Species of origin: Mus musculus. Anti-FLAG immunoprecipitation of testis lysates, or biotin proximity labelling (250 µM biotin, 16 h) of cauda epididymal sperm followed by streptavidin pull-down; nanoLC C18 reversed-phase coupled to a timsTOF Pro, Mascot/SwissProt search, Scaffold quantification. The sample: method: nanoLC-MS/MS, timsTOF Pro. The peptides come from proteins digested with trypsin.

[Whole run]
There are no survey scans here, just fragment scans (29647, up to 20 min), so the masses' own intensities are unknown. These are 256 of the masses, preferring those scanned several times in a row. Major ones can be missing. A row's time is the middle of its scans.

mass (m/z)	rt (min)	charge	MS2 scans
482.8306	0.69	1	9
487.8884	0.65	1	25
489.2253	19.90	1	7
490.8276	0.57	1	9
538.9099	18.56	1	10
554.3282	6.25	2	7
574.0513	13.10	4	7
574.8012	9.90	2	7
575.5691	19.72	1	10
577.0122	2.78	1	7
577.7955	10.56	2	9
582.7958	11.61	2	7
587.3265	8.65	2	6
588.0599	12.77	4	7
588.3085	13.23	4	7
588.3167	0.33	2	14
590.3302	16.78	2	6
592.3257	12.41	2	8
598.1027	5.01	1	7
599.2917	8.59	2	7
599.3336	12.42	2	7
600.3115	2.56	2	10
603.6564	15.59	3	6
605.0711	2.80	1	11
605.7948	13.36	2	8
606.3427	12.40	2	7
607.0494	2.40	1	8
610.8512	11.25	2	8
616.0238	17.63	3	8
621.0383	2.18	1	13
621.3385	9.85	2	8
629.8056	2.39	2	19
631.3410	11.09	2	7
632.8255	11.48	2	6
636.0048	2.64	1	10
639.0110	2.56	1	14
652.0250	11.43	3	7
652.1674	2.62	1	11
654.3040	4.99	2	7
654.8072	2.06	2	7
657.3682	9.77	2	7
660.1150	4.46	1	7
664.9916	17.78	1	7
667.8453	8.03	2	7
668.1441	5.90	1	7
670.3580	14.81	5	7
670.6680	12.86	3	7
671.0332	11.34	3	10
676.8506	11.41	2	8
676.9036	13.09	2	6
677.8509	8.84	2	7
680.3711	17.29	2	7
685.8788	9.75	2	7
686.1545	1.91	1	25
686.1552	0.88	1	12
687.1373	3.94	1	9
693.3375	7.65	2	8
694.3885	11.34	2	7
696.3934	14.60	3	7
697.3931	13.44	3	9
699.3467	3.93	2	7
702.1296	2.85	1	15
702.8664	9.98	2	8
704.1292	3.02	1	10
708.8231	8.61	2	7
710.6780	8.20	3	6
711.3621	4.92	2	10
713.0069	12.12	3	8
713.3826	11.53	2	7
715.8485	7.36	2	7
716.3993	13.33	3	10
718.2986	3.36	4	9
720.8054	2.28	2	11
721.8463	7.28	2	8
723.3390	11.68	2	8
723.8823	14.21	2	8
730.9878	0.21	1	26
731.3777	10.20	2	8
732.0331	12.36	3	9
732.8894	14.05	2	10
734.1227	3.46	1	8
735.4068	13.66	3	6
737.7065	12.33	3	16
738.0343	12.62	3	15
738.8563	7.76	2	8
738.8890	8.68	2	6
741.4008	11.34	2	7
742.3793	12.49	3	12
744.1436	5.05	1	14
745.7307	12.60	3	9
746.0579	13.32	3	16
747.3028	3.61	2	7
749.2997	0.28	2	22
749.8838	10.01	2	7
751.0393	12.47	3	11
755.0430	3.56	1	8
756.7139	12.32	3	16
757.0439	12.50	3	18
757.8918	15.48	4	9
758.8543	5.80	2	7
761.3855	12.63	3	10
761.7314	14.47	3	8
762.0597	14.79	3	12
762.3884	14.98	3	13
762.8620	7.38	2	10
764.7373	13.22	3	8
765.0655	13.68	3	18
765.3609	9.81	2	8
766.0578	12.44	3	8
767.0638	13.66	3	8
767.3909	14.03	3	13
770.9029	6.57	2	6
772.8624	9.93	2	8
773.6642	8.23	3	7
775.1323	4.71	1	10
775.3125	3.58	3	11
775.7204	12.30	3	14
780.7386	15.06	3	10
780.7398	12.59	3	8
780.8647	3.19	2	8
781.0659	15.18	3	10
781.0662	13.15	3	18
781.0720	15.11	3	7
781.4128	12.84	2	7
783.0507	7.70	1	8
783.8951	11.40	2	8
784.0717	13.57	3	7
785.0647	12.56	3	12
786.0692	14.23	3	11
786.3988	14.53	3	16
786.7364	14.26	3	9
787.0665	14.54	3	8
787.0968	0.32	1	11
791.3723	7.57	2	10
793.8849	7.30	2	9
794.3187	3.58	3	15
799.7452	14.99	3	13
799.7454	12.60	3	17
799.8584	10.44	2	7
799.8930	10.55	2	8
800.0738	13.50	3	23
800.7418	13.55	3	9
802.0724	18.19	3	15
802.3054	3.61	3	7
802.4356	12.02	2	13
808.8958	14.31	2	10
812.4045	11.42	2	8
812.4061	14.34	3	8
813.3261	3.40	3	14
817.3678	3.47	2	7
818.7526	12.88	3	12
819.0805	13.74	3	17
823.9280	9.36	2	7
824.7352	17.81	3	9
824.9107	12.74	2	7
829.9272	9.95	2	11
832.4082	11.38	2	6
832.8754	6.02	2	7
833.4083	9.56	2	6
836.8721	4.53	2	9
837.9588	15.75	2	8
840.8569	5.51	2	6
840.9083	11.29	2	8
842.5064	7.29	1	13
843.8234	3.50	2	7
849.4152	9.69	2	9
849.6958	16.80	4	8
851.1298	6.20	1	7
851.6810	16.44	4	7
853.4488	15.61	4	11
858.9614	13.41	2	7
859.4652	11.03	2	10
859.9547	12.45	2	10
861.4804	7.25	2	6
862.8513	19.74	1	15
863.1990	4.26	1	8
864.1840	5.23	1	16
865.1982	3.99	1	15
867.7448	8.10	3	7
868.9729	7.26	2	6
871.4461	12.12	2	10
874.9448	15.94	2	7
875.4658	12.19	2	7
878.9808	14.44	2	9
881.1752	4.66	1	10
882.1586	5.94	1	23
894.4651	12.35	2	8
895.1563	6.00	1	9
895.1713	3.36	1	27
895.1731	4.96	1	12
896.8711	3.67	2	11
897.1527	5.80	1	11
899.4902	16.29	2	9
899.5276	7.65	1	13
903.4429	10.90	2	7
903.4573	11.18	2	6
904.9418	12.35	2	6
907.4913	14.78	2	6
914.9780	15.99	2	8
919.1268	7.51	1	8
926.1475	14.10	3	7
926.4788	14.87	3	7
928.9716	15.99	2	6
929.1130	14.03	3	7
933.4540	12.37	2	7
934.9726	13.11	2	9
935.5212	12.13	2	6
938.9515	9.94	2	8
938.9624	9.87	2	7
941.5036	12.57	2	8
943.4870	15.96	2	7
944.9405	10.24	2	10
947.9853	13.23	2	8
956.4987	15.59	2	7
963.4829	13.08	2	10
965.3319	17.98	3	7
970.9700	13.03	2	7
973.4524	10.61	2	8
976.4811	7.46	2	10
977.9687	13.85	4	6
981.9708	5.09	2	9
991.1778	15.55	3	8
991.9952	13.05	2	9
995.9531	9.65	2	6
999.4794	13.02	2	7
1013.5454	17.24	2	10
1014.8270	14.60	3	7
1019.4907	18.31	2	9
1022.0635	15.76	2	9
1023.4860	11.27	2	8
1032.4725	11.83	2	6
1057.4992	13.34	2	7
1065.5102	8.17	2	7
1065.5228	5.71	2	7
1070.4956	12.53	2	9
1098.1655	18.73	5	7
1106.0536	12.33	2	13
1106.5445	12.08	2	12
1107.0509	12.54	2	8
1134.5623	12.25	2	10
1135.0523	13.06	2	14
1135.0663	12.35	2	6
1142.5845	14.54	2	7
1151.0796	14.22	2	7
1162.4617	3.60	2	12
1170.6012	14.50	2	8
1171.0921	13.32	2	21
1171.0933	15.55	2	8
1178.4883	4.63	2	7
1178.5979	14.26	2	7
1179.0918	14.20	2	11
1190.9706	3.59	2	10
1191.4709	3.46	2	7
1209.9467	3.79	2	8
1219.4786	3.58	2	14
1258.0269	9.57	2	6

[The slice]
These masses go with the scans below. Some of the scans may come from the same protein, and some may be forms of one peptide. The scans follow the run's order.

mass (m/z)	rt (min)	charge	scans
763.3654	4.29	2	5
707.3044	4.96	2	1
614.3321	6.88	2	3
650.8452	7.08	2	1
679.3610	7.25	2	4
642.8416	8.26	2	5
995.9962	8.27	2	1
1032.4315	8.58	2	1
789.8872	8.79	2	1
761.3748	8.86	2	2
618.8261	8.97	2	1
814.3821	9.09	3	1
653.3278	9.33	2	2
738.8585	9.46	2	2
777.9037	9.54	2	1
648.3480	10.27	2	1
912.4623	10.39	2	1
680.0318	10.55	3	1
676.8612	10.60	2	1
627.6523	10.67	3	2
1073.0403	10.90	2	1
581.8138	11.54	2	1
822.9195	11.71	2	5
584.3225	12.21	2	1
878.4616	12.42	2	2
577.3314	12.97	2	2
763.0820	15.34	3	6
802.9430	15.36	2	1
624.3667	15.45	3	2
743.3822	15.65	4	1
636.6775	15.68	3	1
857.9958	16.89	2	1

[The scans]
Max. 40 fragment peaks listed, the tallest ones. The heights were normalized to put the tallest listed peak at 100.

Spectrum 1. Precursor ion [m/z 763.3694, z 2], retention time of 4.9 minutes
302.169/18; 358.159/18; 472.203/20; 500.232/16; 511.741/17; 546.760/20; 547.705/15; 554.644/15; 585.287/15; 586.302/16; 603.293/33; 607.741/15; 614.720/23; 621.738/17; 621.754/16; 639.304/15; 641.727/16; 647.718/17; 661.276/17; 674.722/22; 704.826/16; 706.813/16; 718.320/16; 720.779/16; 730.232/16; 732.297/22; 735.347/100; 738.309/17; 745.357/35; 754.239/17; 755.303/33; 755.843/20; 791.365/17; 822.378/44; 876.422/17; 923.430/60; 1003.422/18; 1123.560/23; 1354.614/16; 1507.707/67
Peak assignments: [(735.347, "y7"), (822.378, "y8 +S"), (923.430, "y9 +T"), (1123.560, "y11 +SL"), (603.293, "b6"), (791.365, "b8 +TS"), (718.320, "y7-NH3"), (704.826, "y14-H2O++"), (472.203, "b5-H2O"), (585.287, "b6-H2O"), (302.169, "internal-TSL")]
Possible peptides:
- VSDTSLTSPSTSESK (fairly confident, 90%)

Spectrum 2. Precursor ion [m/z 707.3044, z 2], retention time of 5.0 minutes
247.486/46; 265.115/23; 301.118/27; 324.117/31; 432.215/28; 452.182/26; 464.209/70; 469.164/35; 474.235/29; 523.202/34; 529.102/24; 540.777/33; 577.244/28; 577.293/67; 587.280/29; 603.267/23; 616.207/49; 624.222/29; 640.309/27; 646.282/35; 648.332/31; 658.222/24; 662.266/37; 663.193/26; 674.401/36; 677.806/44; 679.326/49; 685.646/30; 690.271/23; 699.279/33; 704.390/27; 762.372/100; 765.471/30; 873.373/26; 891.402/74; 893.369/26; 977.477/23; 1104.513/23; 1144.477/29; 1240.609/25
Peak assignments: [(464.209, "y4"), (577.293, "y5 +I"), (648.332, "y6 +A"), (762.372, "y7 +N"), (523.202, "b4"), (265.115, "a2")]
Possible peptides:
- EYETENAISSDR (fairly confident, 90%)

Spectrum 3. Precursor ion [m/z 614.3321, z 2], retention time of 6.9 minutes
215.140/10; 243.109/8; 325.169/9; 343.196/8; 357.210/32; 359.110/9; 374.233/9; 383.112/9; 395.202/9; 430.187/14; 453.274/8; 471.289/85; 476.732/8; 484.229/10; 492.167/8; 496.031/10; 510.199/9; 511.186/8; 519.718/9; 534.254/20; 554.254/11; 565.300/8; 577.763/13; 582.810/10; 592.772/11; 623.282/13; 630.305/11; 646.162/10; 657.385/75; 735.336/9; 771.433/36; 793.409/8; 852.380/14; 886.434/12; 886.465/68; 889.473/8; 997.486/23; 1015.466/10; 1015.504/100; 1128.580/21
Peak assignments: [(374.233, "y3 +QVK"), (471.289, "y4 +P"), (657.385, "y6 +SV"), (771.433, "y7 +N"), (886.465, "y8 +D"), (1015.504, "y9 +E"), (1128.580, "y10 +L"), (357.210, "y3-NH3"), (997.486, "y9-H2O"), (554.254, "b5-NH3")]
Possible peptides:
- VLEDNSVPQVK (confident, 99%)

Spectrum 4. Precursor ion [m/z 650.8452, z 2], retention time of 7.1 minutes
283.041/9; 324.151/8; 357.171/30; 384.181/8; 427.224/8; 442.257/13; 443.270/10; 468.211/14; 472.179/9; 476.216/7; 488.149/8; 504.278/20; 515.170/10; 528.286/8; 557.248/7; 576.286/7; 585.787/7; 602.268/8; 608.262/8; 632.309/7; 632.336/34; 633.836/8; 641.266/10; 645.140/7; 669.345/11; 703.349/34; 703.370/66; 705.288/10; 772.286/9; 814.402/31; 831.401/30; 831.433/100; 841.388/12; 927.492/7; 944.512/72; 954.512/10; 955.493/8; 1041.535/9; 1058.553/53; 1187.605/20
Peak assignments: [(504.278, "y4"), (632.336, "y5 +Q"), (703.370, "y6 +A"), (831.433, "y7 +Q"), (944.512, "y8 +L"), (1058.553, "y9 +N"), (1187.605, "y10 +E"), (357.171, "b3 +IEN"), (669.345, "b6 +LQA"), (814.402, "y7-NH3"), (927.492, "y8-NH3"), (1041.535, "y9-NH3"), (585.787, "y10-NH3++")]
Possible peptides:
- IENLQAQSELR (confident, 99%)

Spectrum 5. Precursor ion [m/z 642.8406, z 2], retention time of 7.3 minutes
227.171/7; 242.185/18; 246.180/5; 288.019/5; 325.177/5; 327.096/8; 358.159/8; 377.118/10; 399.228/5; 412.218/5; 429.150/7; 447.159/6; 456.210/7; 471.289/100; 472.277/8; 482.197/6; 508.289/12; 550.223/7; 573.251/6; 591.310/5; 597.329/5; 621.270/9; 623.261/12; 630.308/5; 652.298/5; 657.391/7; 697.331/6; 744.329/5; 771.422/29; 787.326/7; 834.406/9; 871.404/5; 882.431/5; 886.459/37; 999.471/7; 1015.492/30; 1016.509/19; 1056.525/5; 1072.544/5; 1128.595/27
Compared with scan 3, the neutral mass is about 57.02 Da heavier. The peaks in common include that scan's y4, y6, y7, y8, y9 and y10.
Peak assignments: [(246.180, "y2 +VK"), (471.289, "y4 +PQ"), (657.391, "y6 +SV"), (771.422, "y7 +N"), (886.459, "y8 +D"), (1015.492, "y9 +E"), (1128.595, "y10 +L"), (399.228, "b3 +[Carbamidomethyl]-VLE"), (242.185, "a2"), (358.159, "internal-LED"), (412.218, "internal-SVPQ")]
Possible peptides:
- [Carbamidomethyl]-VLEDNSVPQVK (leaning, 75%)

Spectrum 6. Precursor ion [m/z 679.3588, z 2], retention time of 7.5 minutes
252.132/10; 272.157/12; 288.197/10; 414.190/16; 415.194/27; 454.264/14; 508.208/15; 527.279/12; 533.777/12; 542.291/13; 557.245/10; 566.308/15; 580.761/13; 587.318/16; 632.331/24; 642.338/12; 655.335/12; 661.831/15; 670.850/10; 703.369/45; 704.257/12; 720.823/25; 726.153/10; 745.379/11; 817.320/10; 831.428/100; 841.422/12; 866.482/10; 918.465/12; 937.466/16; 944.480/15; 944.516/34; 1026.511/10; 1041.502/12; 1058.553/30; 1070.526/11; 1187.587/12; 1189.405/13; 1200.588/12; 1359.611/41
Relative to scan 4, this peptide measures about 57.03 Da heavier. Shared peaks include that scan's y5, y6, y7, y8, y9 and y10. Moved by the same mass: scan 4's b3 to 414.190.
Peak assignments: [(288.197, "y2 +LR"), (632.331, "y5 +QSE"), (703.369, "y6 +A"), (831.428, "y7 +Q"), (944.516, "y8 +L"), (1058.553, "y9 +N"), (1187.587, "y10 +E"), (414.190, "b3 +[Carbamidomethyl]-IEN"), (527.279, "b4 +L"), (655.335, "b5 +Q"), (272.157, "a2"), (670.850, "parent-NH3++"), (415.194, "internal-QAQS")]
Possible peptides:
- [Carbamidomethyl]-IENLQAQSELR (fairly confident, 90%)

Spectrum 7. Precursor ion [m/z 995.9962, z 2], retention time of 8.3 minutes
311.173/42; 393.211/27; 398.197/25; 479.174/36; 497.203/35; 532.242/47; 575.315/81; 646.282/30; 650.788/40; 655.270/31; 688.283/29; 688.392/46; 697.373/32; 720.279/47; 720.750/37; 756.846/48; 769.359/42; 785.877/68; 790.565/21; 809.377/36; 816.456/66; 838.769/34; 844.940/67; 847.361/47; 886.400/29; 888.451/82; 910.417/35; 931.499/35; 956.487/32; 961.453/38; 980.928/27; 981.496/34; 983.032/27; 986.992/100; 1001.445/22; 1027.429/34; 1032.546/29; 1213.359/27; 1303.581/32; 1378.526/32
Peak assignments: [(575.315, "y5"), (688.392, "y6 +I"), (816.456, "y7 +Q"), (844.940, "y15++"), (888.451, "y16++ +S"), (532.242, "b5"), (646.282, "b6 +N"), (847.361, "b8 +SN"), (1303.581, "b12"), (986.992, "parent-H2O++")]
Possible peptides:
- NTSTQNSNITNQISNINK (fairly confident, 90%)

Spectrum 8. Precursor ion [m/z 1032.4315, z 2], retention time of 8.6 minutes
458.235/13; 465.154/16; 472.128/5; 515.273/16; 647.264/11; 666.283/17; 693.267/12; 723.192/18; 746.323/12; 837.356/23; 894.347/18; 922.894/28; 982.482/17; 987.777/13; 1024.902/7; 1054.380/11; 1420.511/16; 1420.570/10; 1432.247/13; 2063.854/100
Peak assignments: [(458.235, "y4"), (982.482, "y9"), (465.154, "b3 +[Carbamidomethyl]-YDE"), (693.267, "b5 +DI"), (1420.570, "b11"), (2063.854, "parent")]
Possible peptides:
- [Carbamidomethyl]-YDEDIDNC[Carbamidomethyl]PLQEGPGER (tentative, 40%)

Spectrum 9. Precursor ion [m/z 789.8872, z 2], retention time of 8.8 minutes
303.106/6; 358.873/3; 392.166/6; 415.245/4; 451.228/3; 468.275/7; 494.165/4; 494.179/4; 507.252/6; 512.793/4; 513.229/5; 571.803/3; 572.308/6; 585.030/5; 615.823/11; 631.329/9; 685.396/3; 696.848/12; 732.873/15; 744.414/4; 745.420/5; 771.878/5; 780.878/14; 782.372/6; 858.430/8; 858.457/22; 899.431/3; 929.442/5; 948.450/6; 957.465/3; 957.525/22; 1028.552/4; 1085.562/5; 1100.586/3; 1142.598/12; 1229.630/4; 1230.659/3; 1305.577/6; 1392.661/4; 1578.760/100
Peak assignments: [(468.275, "y3 +H[Carbamidomethyl]VR"), (631.329, "y4 +Y"), (744.414, "y5 +L"), (858.457, "y6 +N"), (957.525, "y7 +V"), (1028.552, "y8 +A"), (1085.562, "y9 +G"), (1142.598, "y10 +G"), (571.803, "y10++"), (1229.630, "y11 +S"), (696.848, "y12++ +Y"), (494.179, "b5"), (948.450, "b10"), (1305.577, "b12 +YH[Carbamidomethyl]"), (780.878, "parent-H2O++"), (1578.760, "parent")]
Possible peptides:
- DAYSGGAVNLYH[Carbamidomethyl]VR (fairly confident, 85%)

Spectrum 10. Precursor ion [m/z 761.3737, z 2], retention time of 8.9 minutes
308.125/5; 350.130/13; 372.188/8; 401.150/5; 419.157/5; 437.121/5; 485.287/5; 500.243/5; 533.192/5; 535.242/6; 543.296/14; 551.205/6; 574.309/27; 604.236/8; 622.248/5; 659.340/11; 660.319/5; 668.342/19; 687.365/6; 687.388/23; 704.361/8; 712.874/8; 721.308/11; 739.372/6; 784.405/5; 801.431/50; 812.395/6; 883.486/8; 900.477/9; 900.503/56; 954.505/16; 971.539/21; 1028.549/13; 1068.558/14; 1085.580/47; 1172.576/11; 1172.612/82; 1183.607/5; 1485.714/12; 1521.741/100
Relative to scan 9, this peptide measures about 57.03 Da lighter. Shifted by that mass: scan 9's y4 to 574.309, y5 to 687.388, y6 to 801.431, y7 to 900.503, y8 to 971.539.
Peak assignments: [(574.309, "y4"), (687.388, "y5 +L"), (801.431, "y6 +N"), (900.503, "y7 +V"), (971.539, "y8 +A"), (1028.549, "y9 +G"), (1085.580, "y10 +G"), (543.296, "y10++"), (1172.612, "y11 +S"), (668.342, "y12++ +Y"), (350.130, "b3 +DAY"), (551.205, "b6 +SGG"), (622.248, "b7 +A"), (721.308, "b8 +V"), (784.405, "y6-NH3"), (883.486, "y7-NH3"), (954.505, "y8-NH3"), (1068.558, "y10-NH3"), (659.340, "y12-H2O++"), (419.157, "b4-H2O"), (533.192, "b6-H2O"), (604.236, "b7-H2O"), (1521.741, "parent"), (308.125, "internal-YSG")]
Possible peptides:
- DAYSGGAVNLYHVR (confident, 99%)

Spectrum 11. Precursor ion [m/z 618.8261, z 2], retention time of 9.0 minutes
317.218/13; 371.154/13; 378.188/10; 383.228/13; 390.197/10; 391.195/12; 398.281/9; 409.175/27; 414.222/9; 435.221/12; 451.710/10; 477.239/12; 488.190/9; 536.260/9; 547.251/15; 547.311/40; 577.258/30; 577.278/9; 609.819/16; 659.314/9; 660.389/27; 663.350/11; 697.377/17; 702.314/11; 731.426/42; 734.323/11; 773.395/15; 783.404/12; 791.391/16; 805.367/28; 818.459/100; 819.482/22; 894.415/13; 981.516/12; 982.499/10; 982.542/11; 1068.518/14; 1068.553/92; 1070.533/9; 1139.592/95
Peak assignments: [(317.218, "y3 +AVK"), (547.311, "y5 +TE"), (660.389, "y6 +I"), (731.426, "y7 +A"), (818.459, "y8 +S"), (981.516, "y9 +Y"), (1068.553, "y10 +S"), (1139.592, "y11 +A"), (577.258, "b6"), (791.391, "b8 +IT"), (609.819, "parent-H2O++"), (435.221, "internal-YSAI")]
Possible peptides:
- PASYSAITEAVK (confident, 99%)

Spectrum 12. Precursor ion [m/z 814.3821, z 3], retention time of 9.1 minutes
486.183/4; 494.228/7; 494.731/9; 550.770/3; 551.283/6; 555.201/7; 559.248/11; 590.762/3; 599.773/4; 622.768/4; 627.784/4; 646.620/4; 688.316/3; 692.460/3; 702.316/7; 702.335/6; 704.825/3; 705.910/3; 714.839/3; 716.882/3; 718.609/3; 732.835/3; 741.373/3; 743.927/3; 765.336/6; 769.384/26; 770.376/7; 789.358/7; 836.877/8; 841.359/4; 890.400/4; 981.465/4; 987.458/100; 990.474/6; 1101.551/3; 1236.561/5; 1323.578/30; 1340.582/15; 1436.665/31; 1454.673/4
Peak assignments: [(702.335, "y6"), (789.358, "y7 +S"), (890.400, "y8 +T"), (987.458, "y9 +P"), (494.228, "y9++"), (550.770, "y10++ +I"), (836.877, "y16++"), (559.248, "b5"), (769.384, "b7 +PL"), (981.465, "b9 +PD"), (627.784, "b12++ +SEG"), (1454.673, "b14 +SI"), (590.762, "b11-NH3++"), (1236.561, "b12-H2O"), (1323.578, "b13-H2O"), (1436.665, "b14-H2O"), (486.183, "internal-PDSEG")]
Possible peptides:
- DRGETPLPDSEGSIPTSPEAEEK (fairly confident, 90%)

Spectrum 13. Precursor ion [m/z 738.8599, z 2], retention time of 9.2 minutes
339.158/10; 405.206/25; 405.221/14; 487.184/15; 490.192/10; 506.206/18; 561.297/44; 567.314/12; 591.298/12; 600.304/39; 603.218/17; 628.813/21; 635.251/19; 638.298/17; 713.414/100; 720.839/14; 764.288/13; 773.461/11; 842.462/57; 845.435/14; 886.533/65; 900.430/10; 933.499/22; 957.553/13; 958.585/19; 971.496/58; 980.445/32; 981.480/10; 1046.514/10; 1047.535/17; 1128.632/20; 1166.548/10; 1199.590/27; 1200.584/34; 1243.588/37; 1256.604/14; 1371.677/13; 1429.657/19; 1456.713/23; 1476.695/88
Peak assignments: [(713.414, "y6"), (842.462, "y7 +E"), (971.496, "y8 +E"), (1199.590, "y10 +PM"), (600.304, "y10++"), (1256.604, "y11 +G"), (628.813, "y11++"), (506.206, "b4"), (635.251, "b5 +E"), (764.288, "b6 +E"), (591.298, "y10-H2O++"), (1476.695, "parent"), (487.184, "internal-PMEE"), (567.314, "internal-PQVIE"), (1200.584, "y10 13C")]
Possible peptides:
- [Carbamidomethyl]-YGPMEEPQVIEK (tentative, 40%)

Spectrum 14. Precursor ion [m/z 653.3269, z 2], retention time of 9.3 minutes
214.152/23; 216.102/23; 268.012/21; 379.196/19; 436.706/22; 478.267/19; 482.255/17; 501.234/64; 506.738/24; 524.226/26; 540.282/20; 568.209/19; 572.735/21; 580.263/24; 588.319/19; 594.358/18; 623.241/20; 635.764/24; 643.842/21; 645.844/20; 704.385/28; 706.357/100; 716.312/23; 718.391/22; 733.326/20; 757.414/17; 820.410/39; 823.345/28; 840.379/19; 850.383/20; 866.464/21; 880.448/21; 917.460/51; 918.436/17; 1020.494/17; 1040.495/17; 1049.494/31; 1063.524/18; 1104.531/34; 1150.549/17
Peak assignments: [(478.267, "y4"), (706.357, "y6 +PM"), (501.234, "b5")]
Possible peptides:
- [Carbamidomethyl]-VTGADVPMPYAK (tentative, 40%)

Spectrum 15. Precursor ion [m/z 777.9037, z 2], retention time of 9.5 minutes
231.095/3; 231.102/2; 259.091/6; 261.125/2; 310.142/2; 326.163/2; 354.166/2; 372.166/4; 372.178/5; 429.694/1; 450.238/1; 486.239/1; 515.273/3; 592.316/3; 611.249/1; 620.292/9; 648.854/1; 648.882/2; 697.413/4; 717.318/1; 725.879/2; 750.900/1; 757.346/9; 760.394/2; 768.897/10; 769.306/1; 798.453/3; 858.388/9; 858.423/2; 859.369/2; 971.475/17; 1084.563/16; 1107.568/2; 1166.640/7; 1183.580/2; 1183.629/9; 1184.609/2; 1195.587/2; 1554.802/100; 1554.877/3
Peak assignments: [(620.292, "y6"), (757.346, "y7 +H"), (858.388, "y8 +T"), (429.694, "y8++"), (971.475, "y9 +L"), (486.239, "y9++"), (1084.563, "y10 +L"), (1183.629, "y11 +V"), (592.316, "y11++"), (648.854, "y12++ +I"), (259.091, "b2 +EE"), (372.178, "b3 +I"), (697.413, "b6 +VLL"), (798.453, "b7 +T"), (1107.568, "b10 +HGD"), (354.166, "b3-H2O"), (231.095, "a2"), (768.897, "parent-H2O++"), (1554.802, "parent")]
Possible peptides:
- EEIVLLTHGDSVDK (confident, 99%)

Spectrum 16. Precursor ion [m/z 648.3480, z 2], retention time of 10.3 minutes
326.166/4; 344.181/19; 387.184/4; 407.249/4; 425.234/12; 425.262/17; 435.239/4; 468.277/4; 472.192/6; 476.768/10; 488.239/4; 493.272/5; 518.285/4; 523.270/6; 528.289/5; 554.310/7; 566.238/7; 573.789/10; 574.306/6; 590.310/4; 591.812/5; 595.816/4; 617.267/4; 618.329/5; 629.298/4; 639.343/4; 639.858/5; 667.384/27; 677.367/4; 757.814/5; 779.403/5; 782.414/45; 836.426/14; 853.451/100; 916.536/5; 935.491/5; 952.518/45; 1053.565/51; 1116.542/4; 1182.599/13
Peak assignments: [(425.262, "y3 +HLR"), (554.310, "y4 +E"), (667.384, "y5 +I"), (782.414, "y6 +D"), (853.451, "y7 +A"), (952.518, "y8 +V"), (476.768, "y8++"), (1053.565, "y9 +T"), (1182.599, "y10 +E"), (591.812, "y10++"), (344.181, "b3 +LET"), (407.249, "y3-H2O"), (836.426, "y7-NH3"), (935.491, "y8-NH3"), (518.285, "y9-H2O++"), (326.166, "b3-H2O"), (425.234, "b4-H2O"), (639.343, "parent-H2O++"), (387.184, "internal-TVAD")]
Possible peptides:
- LETVADIEHLR (confident, 99%)

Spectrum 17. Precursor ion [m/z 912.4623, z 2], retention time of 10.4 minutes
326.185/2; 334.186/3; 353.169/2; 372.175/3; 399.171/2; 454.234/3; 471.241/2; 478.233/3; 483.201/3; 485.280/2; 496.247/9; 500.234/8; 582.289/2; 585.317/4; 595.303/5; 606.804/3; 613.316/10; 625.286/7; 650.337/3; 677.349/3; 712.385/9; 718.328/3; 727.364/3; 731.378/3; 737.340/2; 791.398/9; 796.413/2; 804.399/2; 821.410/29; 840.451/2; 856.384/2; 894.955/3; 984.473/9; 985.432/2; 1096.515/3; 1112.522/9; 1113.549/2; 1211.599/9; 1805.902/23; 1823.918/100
Peak assignments: [(496.247, "y4"), (625.286, "y5 +E"), (821.410, "y7 +PV"), (984.473, "y8 +Y"), (1112.522, "y9 +Q"), (1211.599, "y10 +V"), (727.364, "y12++ +EL"), (791.398, "y13++ +Q"), (500.234, "b4"), (613.316, "b5 +L"), (712.385, "b6 +V"), (840.451, "b7 +Q"), (478.233, "y4-H2O"), (804.399, "y7-NH3"), (483.201, "b4-NH3"), (595.303, "b5-H2O"), (585.317, "a5"), (1823.918, "parent")]
Possible peptides:
- ELQELVQYPVEHPDK (confident, 99%)

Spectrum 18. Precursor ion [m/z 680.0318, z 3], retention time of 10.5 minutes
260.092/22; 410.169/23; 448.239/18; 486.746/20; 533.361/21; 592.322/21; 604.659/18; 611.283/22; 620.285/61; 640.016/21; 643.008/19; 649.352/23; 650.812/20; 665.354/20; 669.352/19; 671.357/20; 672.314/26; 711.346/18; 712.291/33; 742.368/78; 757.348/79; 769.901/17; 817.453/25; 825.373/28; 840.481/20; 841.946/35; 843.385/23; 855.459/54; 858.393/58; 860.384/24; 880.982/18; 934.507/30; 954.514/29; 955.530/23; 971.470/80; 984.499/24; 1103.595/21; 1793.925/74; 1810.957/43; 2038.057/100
Compared with scan 15, this peptide measures about 483.28 Da heavier. Shared peaks include scan 15's y6, y7, y8, y9 and y11++. Moved by the same mass: that scan's b2 to 742.368 (b6 here), b3 to 855.459 (b7 here).
Peak assignments: [(448.239, "y4"), (620.285, "y6 +GD"), (757.348, "y7 +H"), (858.393, "y8 +T"), (971.470, "y9 +L"), (592.322, "y11++ +VL"), (841.946, "y15++"), (1810.957, "y16 +Q"), (742.368, "b6"), (855.459, "b7 +I"), (954.514, "b8 +V"), (1793.925, "y16-NH3")]
Possible peptides:
- [Carbamidomethyl]-GLQKEEIVLLTHGDSVDK (leaning, 65%)

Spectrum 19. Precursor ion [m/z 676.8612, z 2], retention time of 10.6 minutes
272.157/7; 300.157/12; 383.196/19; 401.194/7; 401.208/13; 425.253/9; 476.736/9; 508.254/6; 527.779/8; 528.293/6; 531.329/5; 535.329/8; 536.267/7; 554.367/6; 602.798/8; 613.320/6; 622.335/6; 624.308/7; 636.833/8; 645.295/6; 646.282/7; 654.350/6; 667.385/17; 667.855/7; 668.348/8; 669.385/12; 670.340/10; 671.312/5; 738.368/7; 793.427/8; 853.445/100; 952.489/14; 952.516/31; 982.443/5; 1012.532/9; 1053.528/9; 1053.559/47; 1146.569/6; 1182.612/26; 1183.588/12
Relative to scan 16, the neutral mass is about 57.03 Da heavier. Recurring here: scan 16's y3, y5, y7, y8, y9 and y10. Moved by the same mass: that scan's b3 to 401.208.
Peak assignments: [(425.253, "y3 +HLR"), (667.385, "y5 +IE"), (853.445, "y7 +AD"), (952.516, "y8 +V"), (1053.559, "y9 +T"), (1182.612, "y10 +E"), (300.157, "b2 +[Carbamidomethyl]-LE"), (401.208, "b3 +T"), (383.196, "b3-H2O"), (272.157, "a2"), (667.855, "parent-H2O++"), (668.348, "parent-NH3++")]
Possible peptides:
- [Carbamidomethyl]-LETVADIEHLR (fairly confident, 85%)

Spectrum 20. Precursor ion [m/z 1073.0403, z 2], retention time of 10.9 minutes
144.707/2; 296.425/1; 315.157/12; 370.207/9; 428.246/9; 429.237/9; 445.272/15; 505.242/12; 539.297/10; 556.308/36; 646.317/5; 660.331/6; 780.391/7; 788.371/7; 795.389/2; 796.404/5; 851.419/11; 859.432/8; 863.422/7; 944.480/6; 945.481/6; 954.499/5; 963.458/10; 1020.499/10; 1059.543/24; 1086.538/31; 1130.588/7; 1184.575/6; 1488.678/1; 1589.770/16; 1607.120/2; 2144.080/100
Peak assignments: [(788.371, "y8"), (944.480, "y10 +GV"), (1086.538, "y12 +AA"), (1589.770, "y17"), (795.389, "y17++"), (859.432, "y18++ +Q"), (428.246, "b4"), (556.308, "b5 +Q"), (1059.543, "b10"), (1130.588, "b11 +A"), (780.391, "b8-NH3"), (1184.575, "b12-NH3"), (370.207, "internal-QLQ"), (945.481, "y10 13C")]
Possible peptides:
- SVQLQPGSYVAAGVEPGESAAK (fairly confident, 90%)

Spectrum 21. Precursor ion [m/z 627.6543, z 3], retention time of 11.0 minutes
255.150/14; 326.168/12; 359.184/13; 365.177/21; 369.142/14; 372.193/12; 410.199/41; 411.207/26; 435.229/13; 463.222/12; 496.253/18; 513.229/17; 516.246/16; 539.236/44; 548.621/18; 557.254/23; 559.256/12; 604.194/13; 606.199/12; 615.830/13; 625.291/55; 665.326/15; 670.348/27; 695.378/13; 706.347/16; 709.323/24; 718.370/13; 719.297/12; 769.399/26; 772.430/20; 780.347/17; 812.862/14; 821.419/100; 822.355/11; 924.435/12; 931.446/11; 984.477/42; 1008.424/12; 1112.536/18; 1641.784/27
Relative to scan 17, the neutral mass is about 57.03 Da heavier. Recurring here: scan 17's y4, y5, y7, y8 and y9. Shifted by that mass: scan 17's b4 to 557.254, b5 to 670.348, b6 to 769.399.
Peak assignments: [(496.253, "y4"), (625.291, "y5 +E"), (821.419, "y7 +PV"), (411.207, "y7++"), (984.477, "y8 +Y"), (1112.536, "y9 +Q"), (557.254, "b4"), (670.348, "b5 +L"), (769.399, "b6 +V"), (706.347, "y6-H2O"), (718.370, "y12-H2O++"), (410.199, "b3-H2O"), (539.236, "b4-H2O"), (326.168, "internal-PVE")]
Possible peptides:
- [Carbamidomethyl]-ELQELVQYPVEHPDK (tentative, 55%)
- E[Carbamidomethyl]LQELVQYPVEHPDK (doubtful, 10%)
The fragments leave the site open.

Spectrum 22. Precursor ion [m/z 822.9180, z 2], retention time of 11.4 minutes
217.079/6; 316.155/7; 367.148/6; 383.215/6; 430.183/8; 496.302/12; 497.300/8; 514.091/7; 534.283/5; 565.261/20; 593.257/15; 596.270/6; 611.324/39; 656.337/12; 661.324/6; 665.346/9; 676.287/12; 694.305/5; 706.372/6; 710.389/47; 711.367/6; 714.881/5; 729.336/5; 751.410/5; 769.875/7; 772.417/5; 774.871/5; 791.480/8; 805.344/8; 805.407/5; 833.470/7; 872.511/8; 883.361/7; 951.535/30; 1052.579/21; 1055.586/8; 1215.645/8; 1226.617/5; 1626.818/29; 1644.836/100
Peak assignments: [(383.215, "y3 +HAR"), (496.302, "y4 +L"), (611.324, "y5 +D"), (710.389, "y6 +V"), (951.535, "y8 +QL"), (1052.579, "y9 +T"), (1215.645, "y10 +Y"), (665.346, "y11++ +N"), (714.881, "y12++ +V"), (217.079, "b2 +TD"), (316.155, "b3 +V"), (593.257, "b5 +NY"), (694.305, "b6 +T"), (656.337, "y11-H2O++"), (706.372, "y12-NH3++"), (676.287, "b6-H2O"), (805.344, "b7-NH3"), (565.261, "a5"), (1644.836, "parent")]
Possible peptides:
- TDVNYTQLVDLHAR (confident, 99%)

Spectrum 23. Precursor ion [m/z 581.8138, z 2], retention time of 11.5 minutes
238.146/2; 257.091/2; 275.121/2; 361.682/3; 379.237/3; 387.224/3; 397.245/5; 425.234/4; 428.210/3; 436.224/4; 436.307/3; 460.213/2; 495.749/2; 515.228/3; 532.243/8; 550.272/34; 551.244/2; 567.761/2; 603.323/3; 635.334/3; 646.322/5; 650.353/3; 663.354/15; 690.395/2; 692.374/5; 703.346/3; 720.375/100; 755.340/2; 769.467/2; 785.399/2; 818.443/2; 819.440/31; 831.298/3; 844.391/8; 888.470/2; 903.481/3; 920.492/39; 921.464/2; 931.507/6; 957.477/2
Peak assignments: [(436.224, "y4"), (550.272, "y5 +N"), (663.354, "y6 +I"), (720.375, "y7 +G"), (819.440, "y8 +V"), (920.492, "y9 +T"), (646.322, "y6-NH3"), (703.346, "y7-NH3"), (425.234, "b4-H2O")]
Possible peptides:
- ELTVGINGFGR (confident, 99%)

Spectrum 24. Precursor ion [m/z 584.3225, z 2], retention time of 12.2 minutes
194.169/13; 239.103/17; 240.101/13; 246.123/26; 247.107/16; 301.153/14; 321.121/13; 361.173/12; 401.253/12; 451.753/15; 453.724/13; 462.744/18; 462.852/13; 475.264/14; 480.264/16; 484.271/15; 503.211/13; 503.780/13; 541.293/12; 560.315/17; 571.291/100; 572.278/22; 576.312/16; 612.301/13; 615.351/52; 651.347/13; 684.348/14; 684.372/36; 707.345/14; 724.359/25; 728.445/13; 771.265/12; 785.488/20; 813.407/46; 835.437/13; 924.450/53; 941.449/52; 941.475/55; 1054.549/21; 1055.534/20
Peak assignments: [(571.291, "y4"), (684.372, "y5 +L"), (813.407, "y6 +E"), (941.475, "y7 +Q"), (1054.549, "y8 +L"), (484.271, "b4"), (924.450, "y7-NH3")]
Possible peptides:
- ILQELYNFK (confident, 99%)

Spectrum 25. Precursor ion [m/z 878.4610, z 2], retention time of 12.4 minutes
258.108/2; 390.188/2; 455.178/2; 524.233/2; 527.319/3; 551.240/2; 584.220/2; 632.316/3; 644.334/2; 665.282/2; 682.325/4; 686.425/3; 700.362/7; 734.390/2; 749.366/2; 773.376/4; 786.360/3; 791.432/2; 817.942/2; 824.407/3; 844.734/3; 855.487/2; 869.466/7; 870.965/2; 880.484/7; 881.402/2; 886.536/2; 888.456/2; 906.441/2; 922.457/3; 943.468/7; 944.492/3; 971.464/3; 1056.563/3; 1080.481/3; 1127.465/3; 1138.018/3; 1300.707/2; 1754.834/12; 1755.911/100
Peak assignments: [(644.334, "y5"), (773.376, "y6 +E"), (1056.563, "y9 +LGI"), (258.108, "b2 +[Carbamidomethyl]-EA"), (1755.911, "parent")]
Possible peptides:
- [Carbamidomethyl]-EAVTEILGIEPDREK (tentative, 40%)

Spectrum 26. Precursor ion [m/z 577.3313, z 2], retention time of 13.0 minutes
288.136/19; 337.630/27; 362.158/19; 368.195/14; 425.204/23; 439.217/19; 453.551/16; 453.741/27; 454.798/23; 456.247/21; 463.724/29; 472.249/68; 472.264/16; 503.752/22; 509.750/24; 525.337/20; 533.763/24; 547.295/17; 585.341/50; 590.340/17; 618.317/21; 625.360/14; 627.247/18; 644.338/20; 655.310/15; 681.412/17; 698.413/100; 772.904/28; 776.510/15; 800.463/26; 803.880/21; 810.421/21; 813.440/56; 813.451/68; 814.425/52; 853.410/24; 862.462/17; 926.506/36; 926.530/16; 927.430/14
Peak assignments: [(472.249, "y4"), (585.341, "y5 +L"), (698.413, "y6 +I"), (813.451, "y7 +D"), (926.530, "y8 +I"), (456.247, "b4"), (439.217, "b4-NH3")]
Possible peptides:
- INIDILPAER (confident, 99%)

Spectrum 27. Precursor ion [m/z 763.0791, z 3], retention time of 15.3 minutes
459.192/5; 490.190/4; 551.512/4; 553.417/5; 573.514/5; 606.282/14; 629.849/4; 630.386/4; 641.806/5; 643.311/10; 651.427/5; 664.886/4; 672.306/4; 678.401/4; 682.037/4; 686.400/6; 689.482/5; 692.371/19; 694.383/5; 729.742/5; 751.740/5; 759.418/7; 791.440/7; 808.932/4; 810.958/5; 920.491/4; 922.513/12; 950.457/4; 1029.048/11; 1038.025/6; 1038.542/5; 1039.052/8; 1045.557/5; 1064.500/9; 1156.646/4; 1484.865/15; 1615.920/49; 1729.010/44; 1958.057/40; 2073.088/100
Peak assignments: no ion series assigned
Possible peptides: unidentified

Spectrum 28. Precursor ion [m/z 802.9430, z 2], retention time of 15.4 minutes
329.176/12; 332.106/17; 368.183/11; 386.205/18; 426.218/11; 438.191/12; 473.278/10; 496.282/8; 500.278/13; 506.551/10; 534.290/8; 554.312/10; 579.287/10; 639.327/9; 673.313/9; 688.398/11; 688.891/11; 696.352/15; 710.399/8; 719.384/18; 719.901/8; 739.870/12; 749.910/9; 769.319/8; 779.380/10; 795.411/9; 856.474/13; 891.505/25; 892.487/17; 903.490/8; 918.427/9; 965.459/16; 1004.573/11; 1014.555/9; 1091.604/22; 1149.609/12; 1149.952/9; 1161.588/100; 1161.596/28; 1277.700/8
Peak assignments: [(1004.573, "y9"), (1091.604, "y10 +S"), (329.176, "b4"), (696.352, "b8-H2O")]
Possible peptides:
- ASAVQGSIGFLASLQR (fairly confident, 90%)

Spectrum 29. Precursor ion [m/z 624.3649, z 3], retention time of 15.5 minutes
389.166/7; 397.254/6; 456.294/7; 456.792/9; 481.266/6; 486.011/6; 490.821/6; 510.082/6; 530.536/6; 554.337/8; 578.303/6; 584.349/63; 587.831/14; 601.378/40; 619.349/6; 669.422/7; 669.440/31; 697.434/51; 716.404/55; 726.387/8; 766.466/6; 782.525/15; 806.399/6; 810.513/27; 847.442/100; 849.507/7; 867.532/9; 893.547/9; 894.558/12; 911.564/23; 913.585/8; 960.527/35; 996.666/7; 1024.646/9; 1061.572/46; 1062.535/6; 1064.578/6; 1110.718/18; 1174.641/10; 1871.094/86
Peak assignments: [(601.378, "y5"), (716.404, "y6 +D"), (847.442, "y7 +M"), (960.527, "y8 +L"), (1061.572, "y9 +T"), (587.831, "y10++ +L"), (456.294, "b4"), (584.349, "b5 +Q"), (697.434, "b6 +L"), (810.513, "b7 +L"), (911.564, "b8 +T"), (1024.646, "b9 +L"), (893.547, "b8-H2O"), (669.440, "a6"), (782.525, "a7"), (1871.094, "parent")]
Possible peptides:
- RIVSQLLTLMDGLKQR (confident, 99%)

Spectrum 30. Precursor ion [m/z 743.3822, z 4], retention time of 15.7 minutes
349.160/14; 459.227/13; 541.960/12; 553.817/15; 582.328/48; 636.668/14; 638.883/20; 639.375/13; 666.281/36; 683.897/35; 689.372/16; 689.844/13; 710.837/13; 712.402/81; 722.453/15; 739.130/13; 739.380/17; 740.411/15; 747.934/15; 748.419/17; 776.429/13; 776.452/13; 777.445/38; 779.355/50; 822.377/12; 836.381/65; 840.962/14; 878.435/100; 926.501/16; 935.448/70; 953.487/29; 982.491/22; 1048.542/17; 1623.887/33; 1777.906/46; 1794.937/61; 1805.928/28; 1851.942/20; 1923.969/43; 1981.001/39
Peak assignments: [(582.328, "y10++"), (712.402, "y12++ +FI"), (776.429, "y13++ +Q"), (840.962, "y14++ +E"), (1794.937, "y15 +N"), (1851.942, "y16 +G"), (926.501, "y16++"), (1981.001, "y17 +E"), (1777.906, "y15-NH3"), (982.491, "y17-NH3++"), (739.130, "parent-NH3++++"), (739.380, "parent-NH3++++ 13C")]
Possible peptides:
- LGEHNINVLEGNEQFIDAANIIKH[Carbamidomethyl]PK (doubtful, 20%)
- LGEHNINVLEGNEQFID[Carbamidomethyl]AANIIKHPK (doubtful, 5%)
The fragments leave the site open.

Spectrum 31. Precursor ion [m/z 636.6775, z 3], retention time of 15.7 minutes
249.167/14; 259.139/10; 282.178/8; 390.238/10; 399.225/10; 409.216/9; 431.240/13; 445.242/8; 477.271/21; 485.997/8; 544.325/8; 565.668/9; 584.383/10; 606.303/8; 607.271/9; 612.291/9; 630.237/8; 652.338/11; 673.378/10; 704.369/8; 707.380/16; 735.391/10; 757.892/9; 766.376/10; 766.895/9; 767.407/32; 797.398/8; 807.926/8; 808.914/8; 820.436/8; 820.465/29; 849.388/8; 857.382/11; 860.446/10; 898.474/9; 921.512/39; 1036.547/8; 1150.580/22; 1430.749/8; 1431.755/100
Peak assignments: [(431.240, "y3 +HFK"), (544.325, "y4 +L"), (707.380, "y5 +Y"), (820.465, "y6 +L"), (921.512, "y7 +T"), (1036.547, "y8 +D"), (1150.580, "y9 +N"), (1431.755, "y12 +PAL"), (766.895, "y13++ +T"), (477.271, "b4"), (807.926, "b14++"), (757.892, "y13-H2O++"), (259.139, "b2-H2O"), (282.178, "internal-PAL"), (390.238, "internal-LYL"), (612.291, "internal-PALNDT")]
Possible peptides:
- LYVTPALNDTLYLHFK (confident, 99%)

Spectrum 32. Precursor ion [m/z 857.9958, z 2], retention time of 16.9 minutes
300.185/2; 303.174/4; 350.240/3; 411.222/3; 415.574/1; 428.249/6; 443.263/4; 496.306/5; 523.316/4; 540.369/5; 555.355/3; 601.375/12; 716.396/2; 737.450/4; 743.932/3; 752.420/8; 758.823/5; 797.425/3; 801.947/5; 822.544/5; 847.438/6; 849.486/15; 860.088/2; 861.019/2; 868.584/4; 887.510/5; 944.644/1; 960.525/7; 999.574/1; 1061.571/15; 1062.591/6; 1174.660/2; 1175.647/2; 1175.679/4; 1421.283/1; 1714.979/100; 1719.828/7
Relative to scan 29, the neutral mass is about 156.10 Da lighter. Shared peaks include that scan's y5, y6, y7, y8 and y9. Shifted by that mass: scan 29's b5 to 428.249 (b4 here).
Peak assignments: [(303.174, "y2 +QR"), (601.375, "y5 +GLK"), (716.396, "y6 +D"), (847.438, "y7 +M"), (960.525, "y8 +L"), (1061.571, "y9 +T"), (1174.660, "y10 +L"), (300.185, "b3 +IVS"), (428.249, "b4 +Q"), (999.574, "b9"), (411.222, "b4-NH3"), (523.316, "b5-H2O"), (737.450, "b7-H2O"), (849.486, "parent-NH3++"), (1714.979, "parent")]
Possible peptides:
- IVSQLLTLMDGLKQR (confident, 99%)

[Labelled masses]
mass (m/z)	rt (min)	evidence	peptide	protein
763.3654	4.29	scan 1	VSDTSLTSPSTSESK	Axdnd1
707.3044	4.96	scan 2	EYETENAISSDR	Nek1
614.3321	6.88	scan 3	VLEDNSVPQVK	Pdhb
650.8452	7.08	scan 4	IENLQAQSELR	Dnaaf1
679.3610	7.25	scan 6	[Carbamidomethyl]-IENLQAQSELR	Dnaaf1
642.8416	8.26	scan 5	[Carbamidomethyl]-VLEDNSVPQVK (uncertain)	Pdhb, if the peptide is right
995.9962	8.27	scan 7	NTSTQNSNITNQISNINK	Predicted gene 3685 (A0AA74KSY8)
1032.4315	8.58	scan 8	[Carbamidomethyl]-YDEDIDNC[Carbamidomethyl]PLQEGPGER (only a guess)	Cst12, if the peptide is right
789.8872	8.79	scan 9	DAYSGGAVNLYH[Carbamidomethyl]VR	Psmb5
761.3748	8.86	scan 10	DAYSGGAVNLYHVR	Psmb5
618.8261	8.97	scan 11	PASYSAITEAVK	Gapdhs
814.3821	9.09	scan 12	DRGETPLPDSEGSIPTSPEAEEK	Dnaaf1
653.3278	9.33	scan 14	[Carbamidomethyl]-VTGADVPMPYAK (only a guess)	Pdhb, if the peptide is right
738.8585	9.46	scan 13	[Carbamidomethyl]-YGPMEEPQVIEK (only a guess)	Gpx4, if the peptide is right
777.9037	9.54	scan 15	EEIVLLTHGDSVDK	Gmps
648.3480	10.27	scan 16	LETVADIEHLR	Dnaaf1
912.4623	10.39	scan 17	ELQELVQYPVEHPDK	Vcp
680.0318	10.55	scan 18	[Carbamidomethyl]-GLQKEEIVLLTHGDSVDK (uncertain)	Gmps, if the peptide is right
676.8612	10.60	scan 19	[Carbamidomethyl]-LETVADIEHLR	Dnaaf1
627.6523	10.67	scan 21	[Carbamidomethyl]-ELQELVQYPVEHPDK (uncertain)	Vcp, if the peptide is right
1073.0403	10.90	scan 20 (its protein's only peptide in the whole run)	SVQLQPGSYVAAGVEPGESAAK	Fbxo7 (rests on one peptide)
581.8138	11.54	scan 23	ELTVGINGFGR	Gapdhs
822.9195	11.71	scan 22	TDVNYTQLVDLHAR	Gpx4
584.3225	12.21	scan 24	ILQELYNFK	Axdnd1
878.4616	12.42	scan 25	[Carbamidomethyl]-EAVTEILGIEPDREK (only a guess)	Tsn, if the peptide is right
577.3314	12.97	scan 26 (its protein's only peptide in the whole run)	INIDILPAER	Nek4 (rests on one peptide)
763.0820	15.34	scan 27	no label	-
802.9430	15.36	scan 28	ASAVQGSIGFLASLQR	Setx
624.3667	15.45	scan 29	RIVSQLLTLMDGLKQR	Vcp
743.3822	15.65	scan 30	LGEHNINVLEGNEQFIDAANIIKH[Carbamidomethyl]PK (only a guess)	Try10, if the peptide is right
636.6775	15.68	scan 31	LYVTPALNDTLYLHFK	Dnaaf1
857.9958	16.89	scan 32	IVSQLLTLMDGLKQR	Vcp

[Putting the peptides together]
- Scans 1 and 24: 2 peptides of Axonemal dynein light chain domain-containing protein 1 (Axdnd1, Q3UZ57). These scans cover residues 6-20 and 316-324 of its 1111 residues.
- Scans 4, 6, 12, 16, 19 and 31: 4 peptides of Dynein axonemal assembly factor 1 (Dnaaf1, Q9D2H9). These scans cover residues 96-111, 138-148, 201-211 and 333-355 of its 634 residues.
- Scans 11 and 23: 2 peptides of Glyceraldehyde-3-phosphate dehydrogenase, testis-specific (Gapdhs, Q64467). These scans cover residues 107-117 and 356-367 of its 440 residues.
- Scans 17, 29 and 32: 3 peptides of Transitional endoplasmic reticulum ATPase (Vcp, Q01853). These scans cover residues 323-338 and 488-502 of its 806 residues. Scan 21 may belong here too.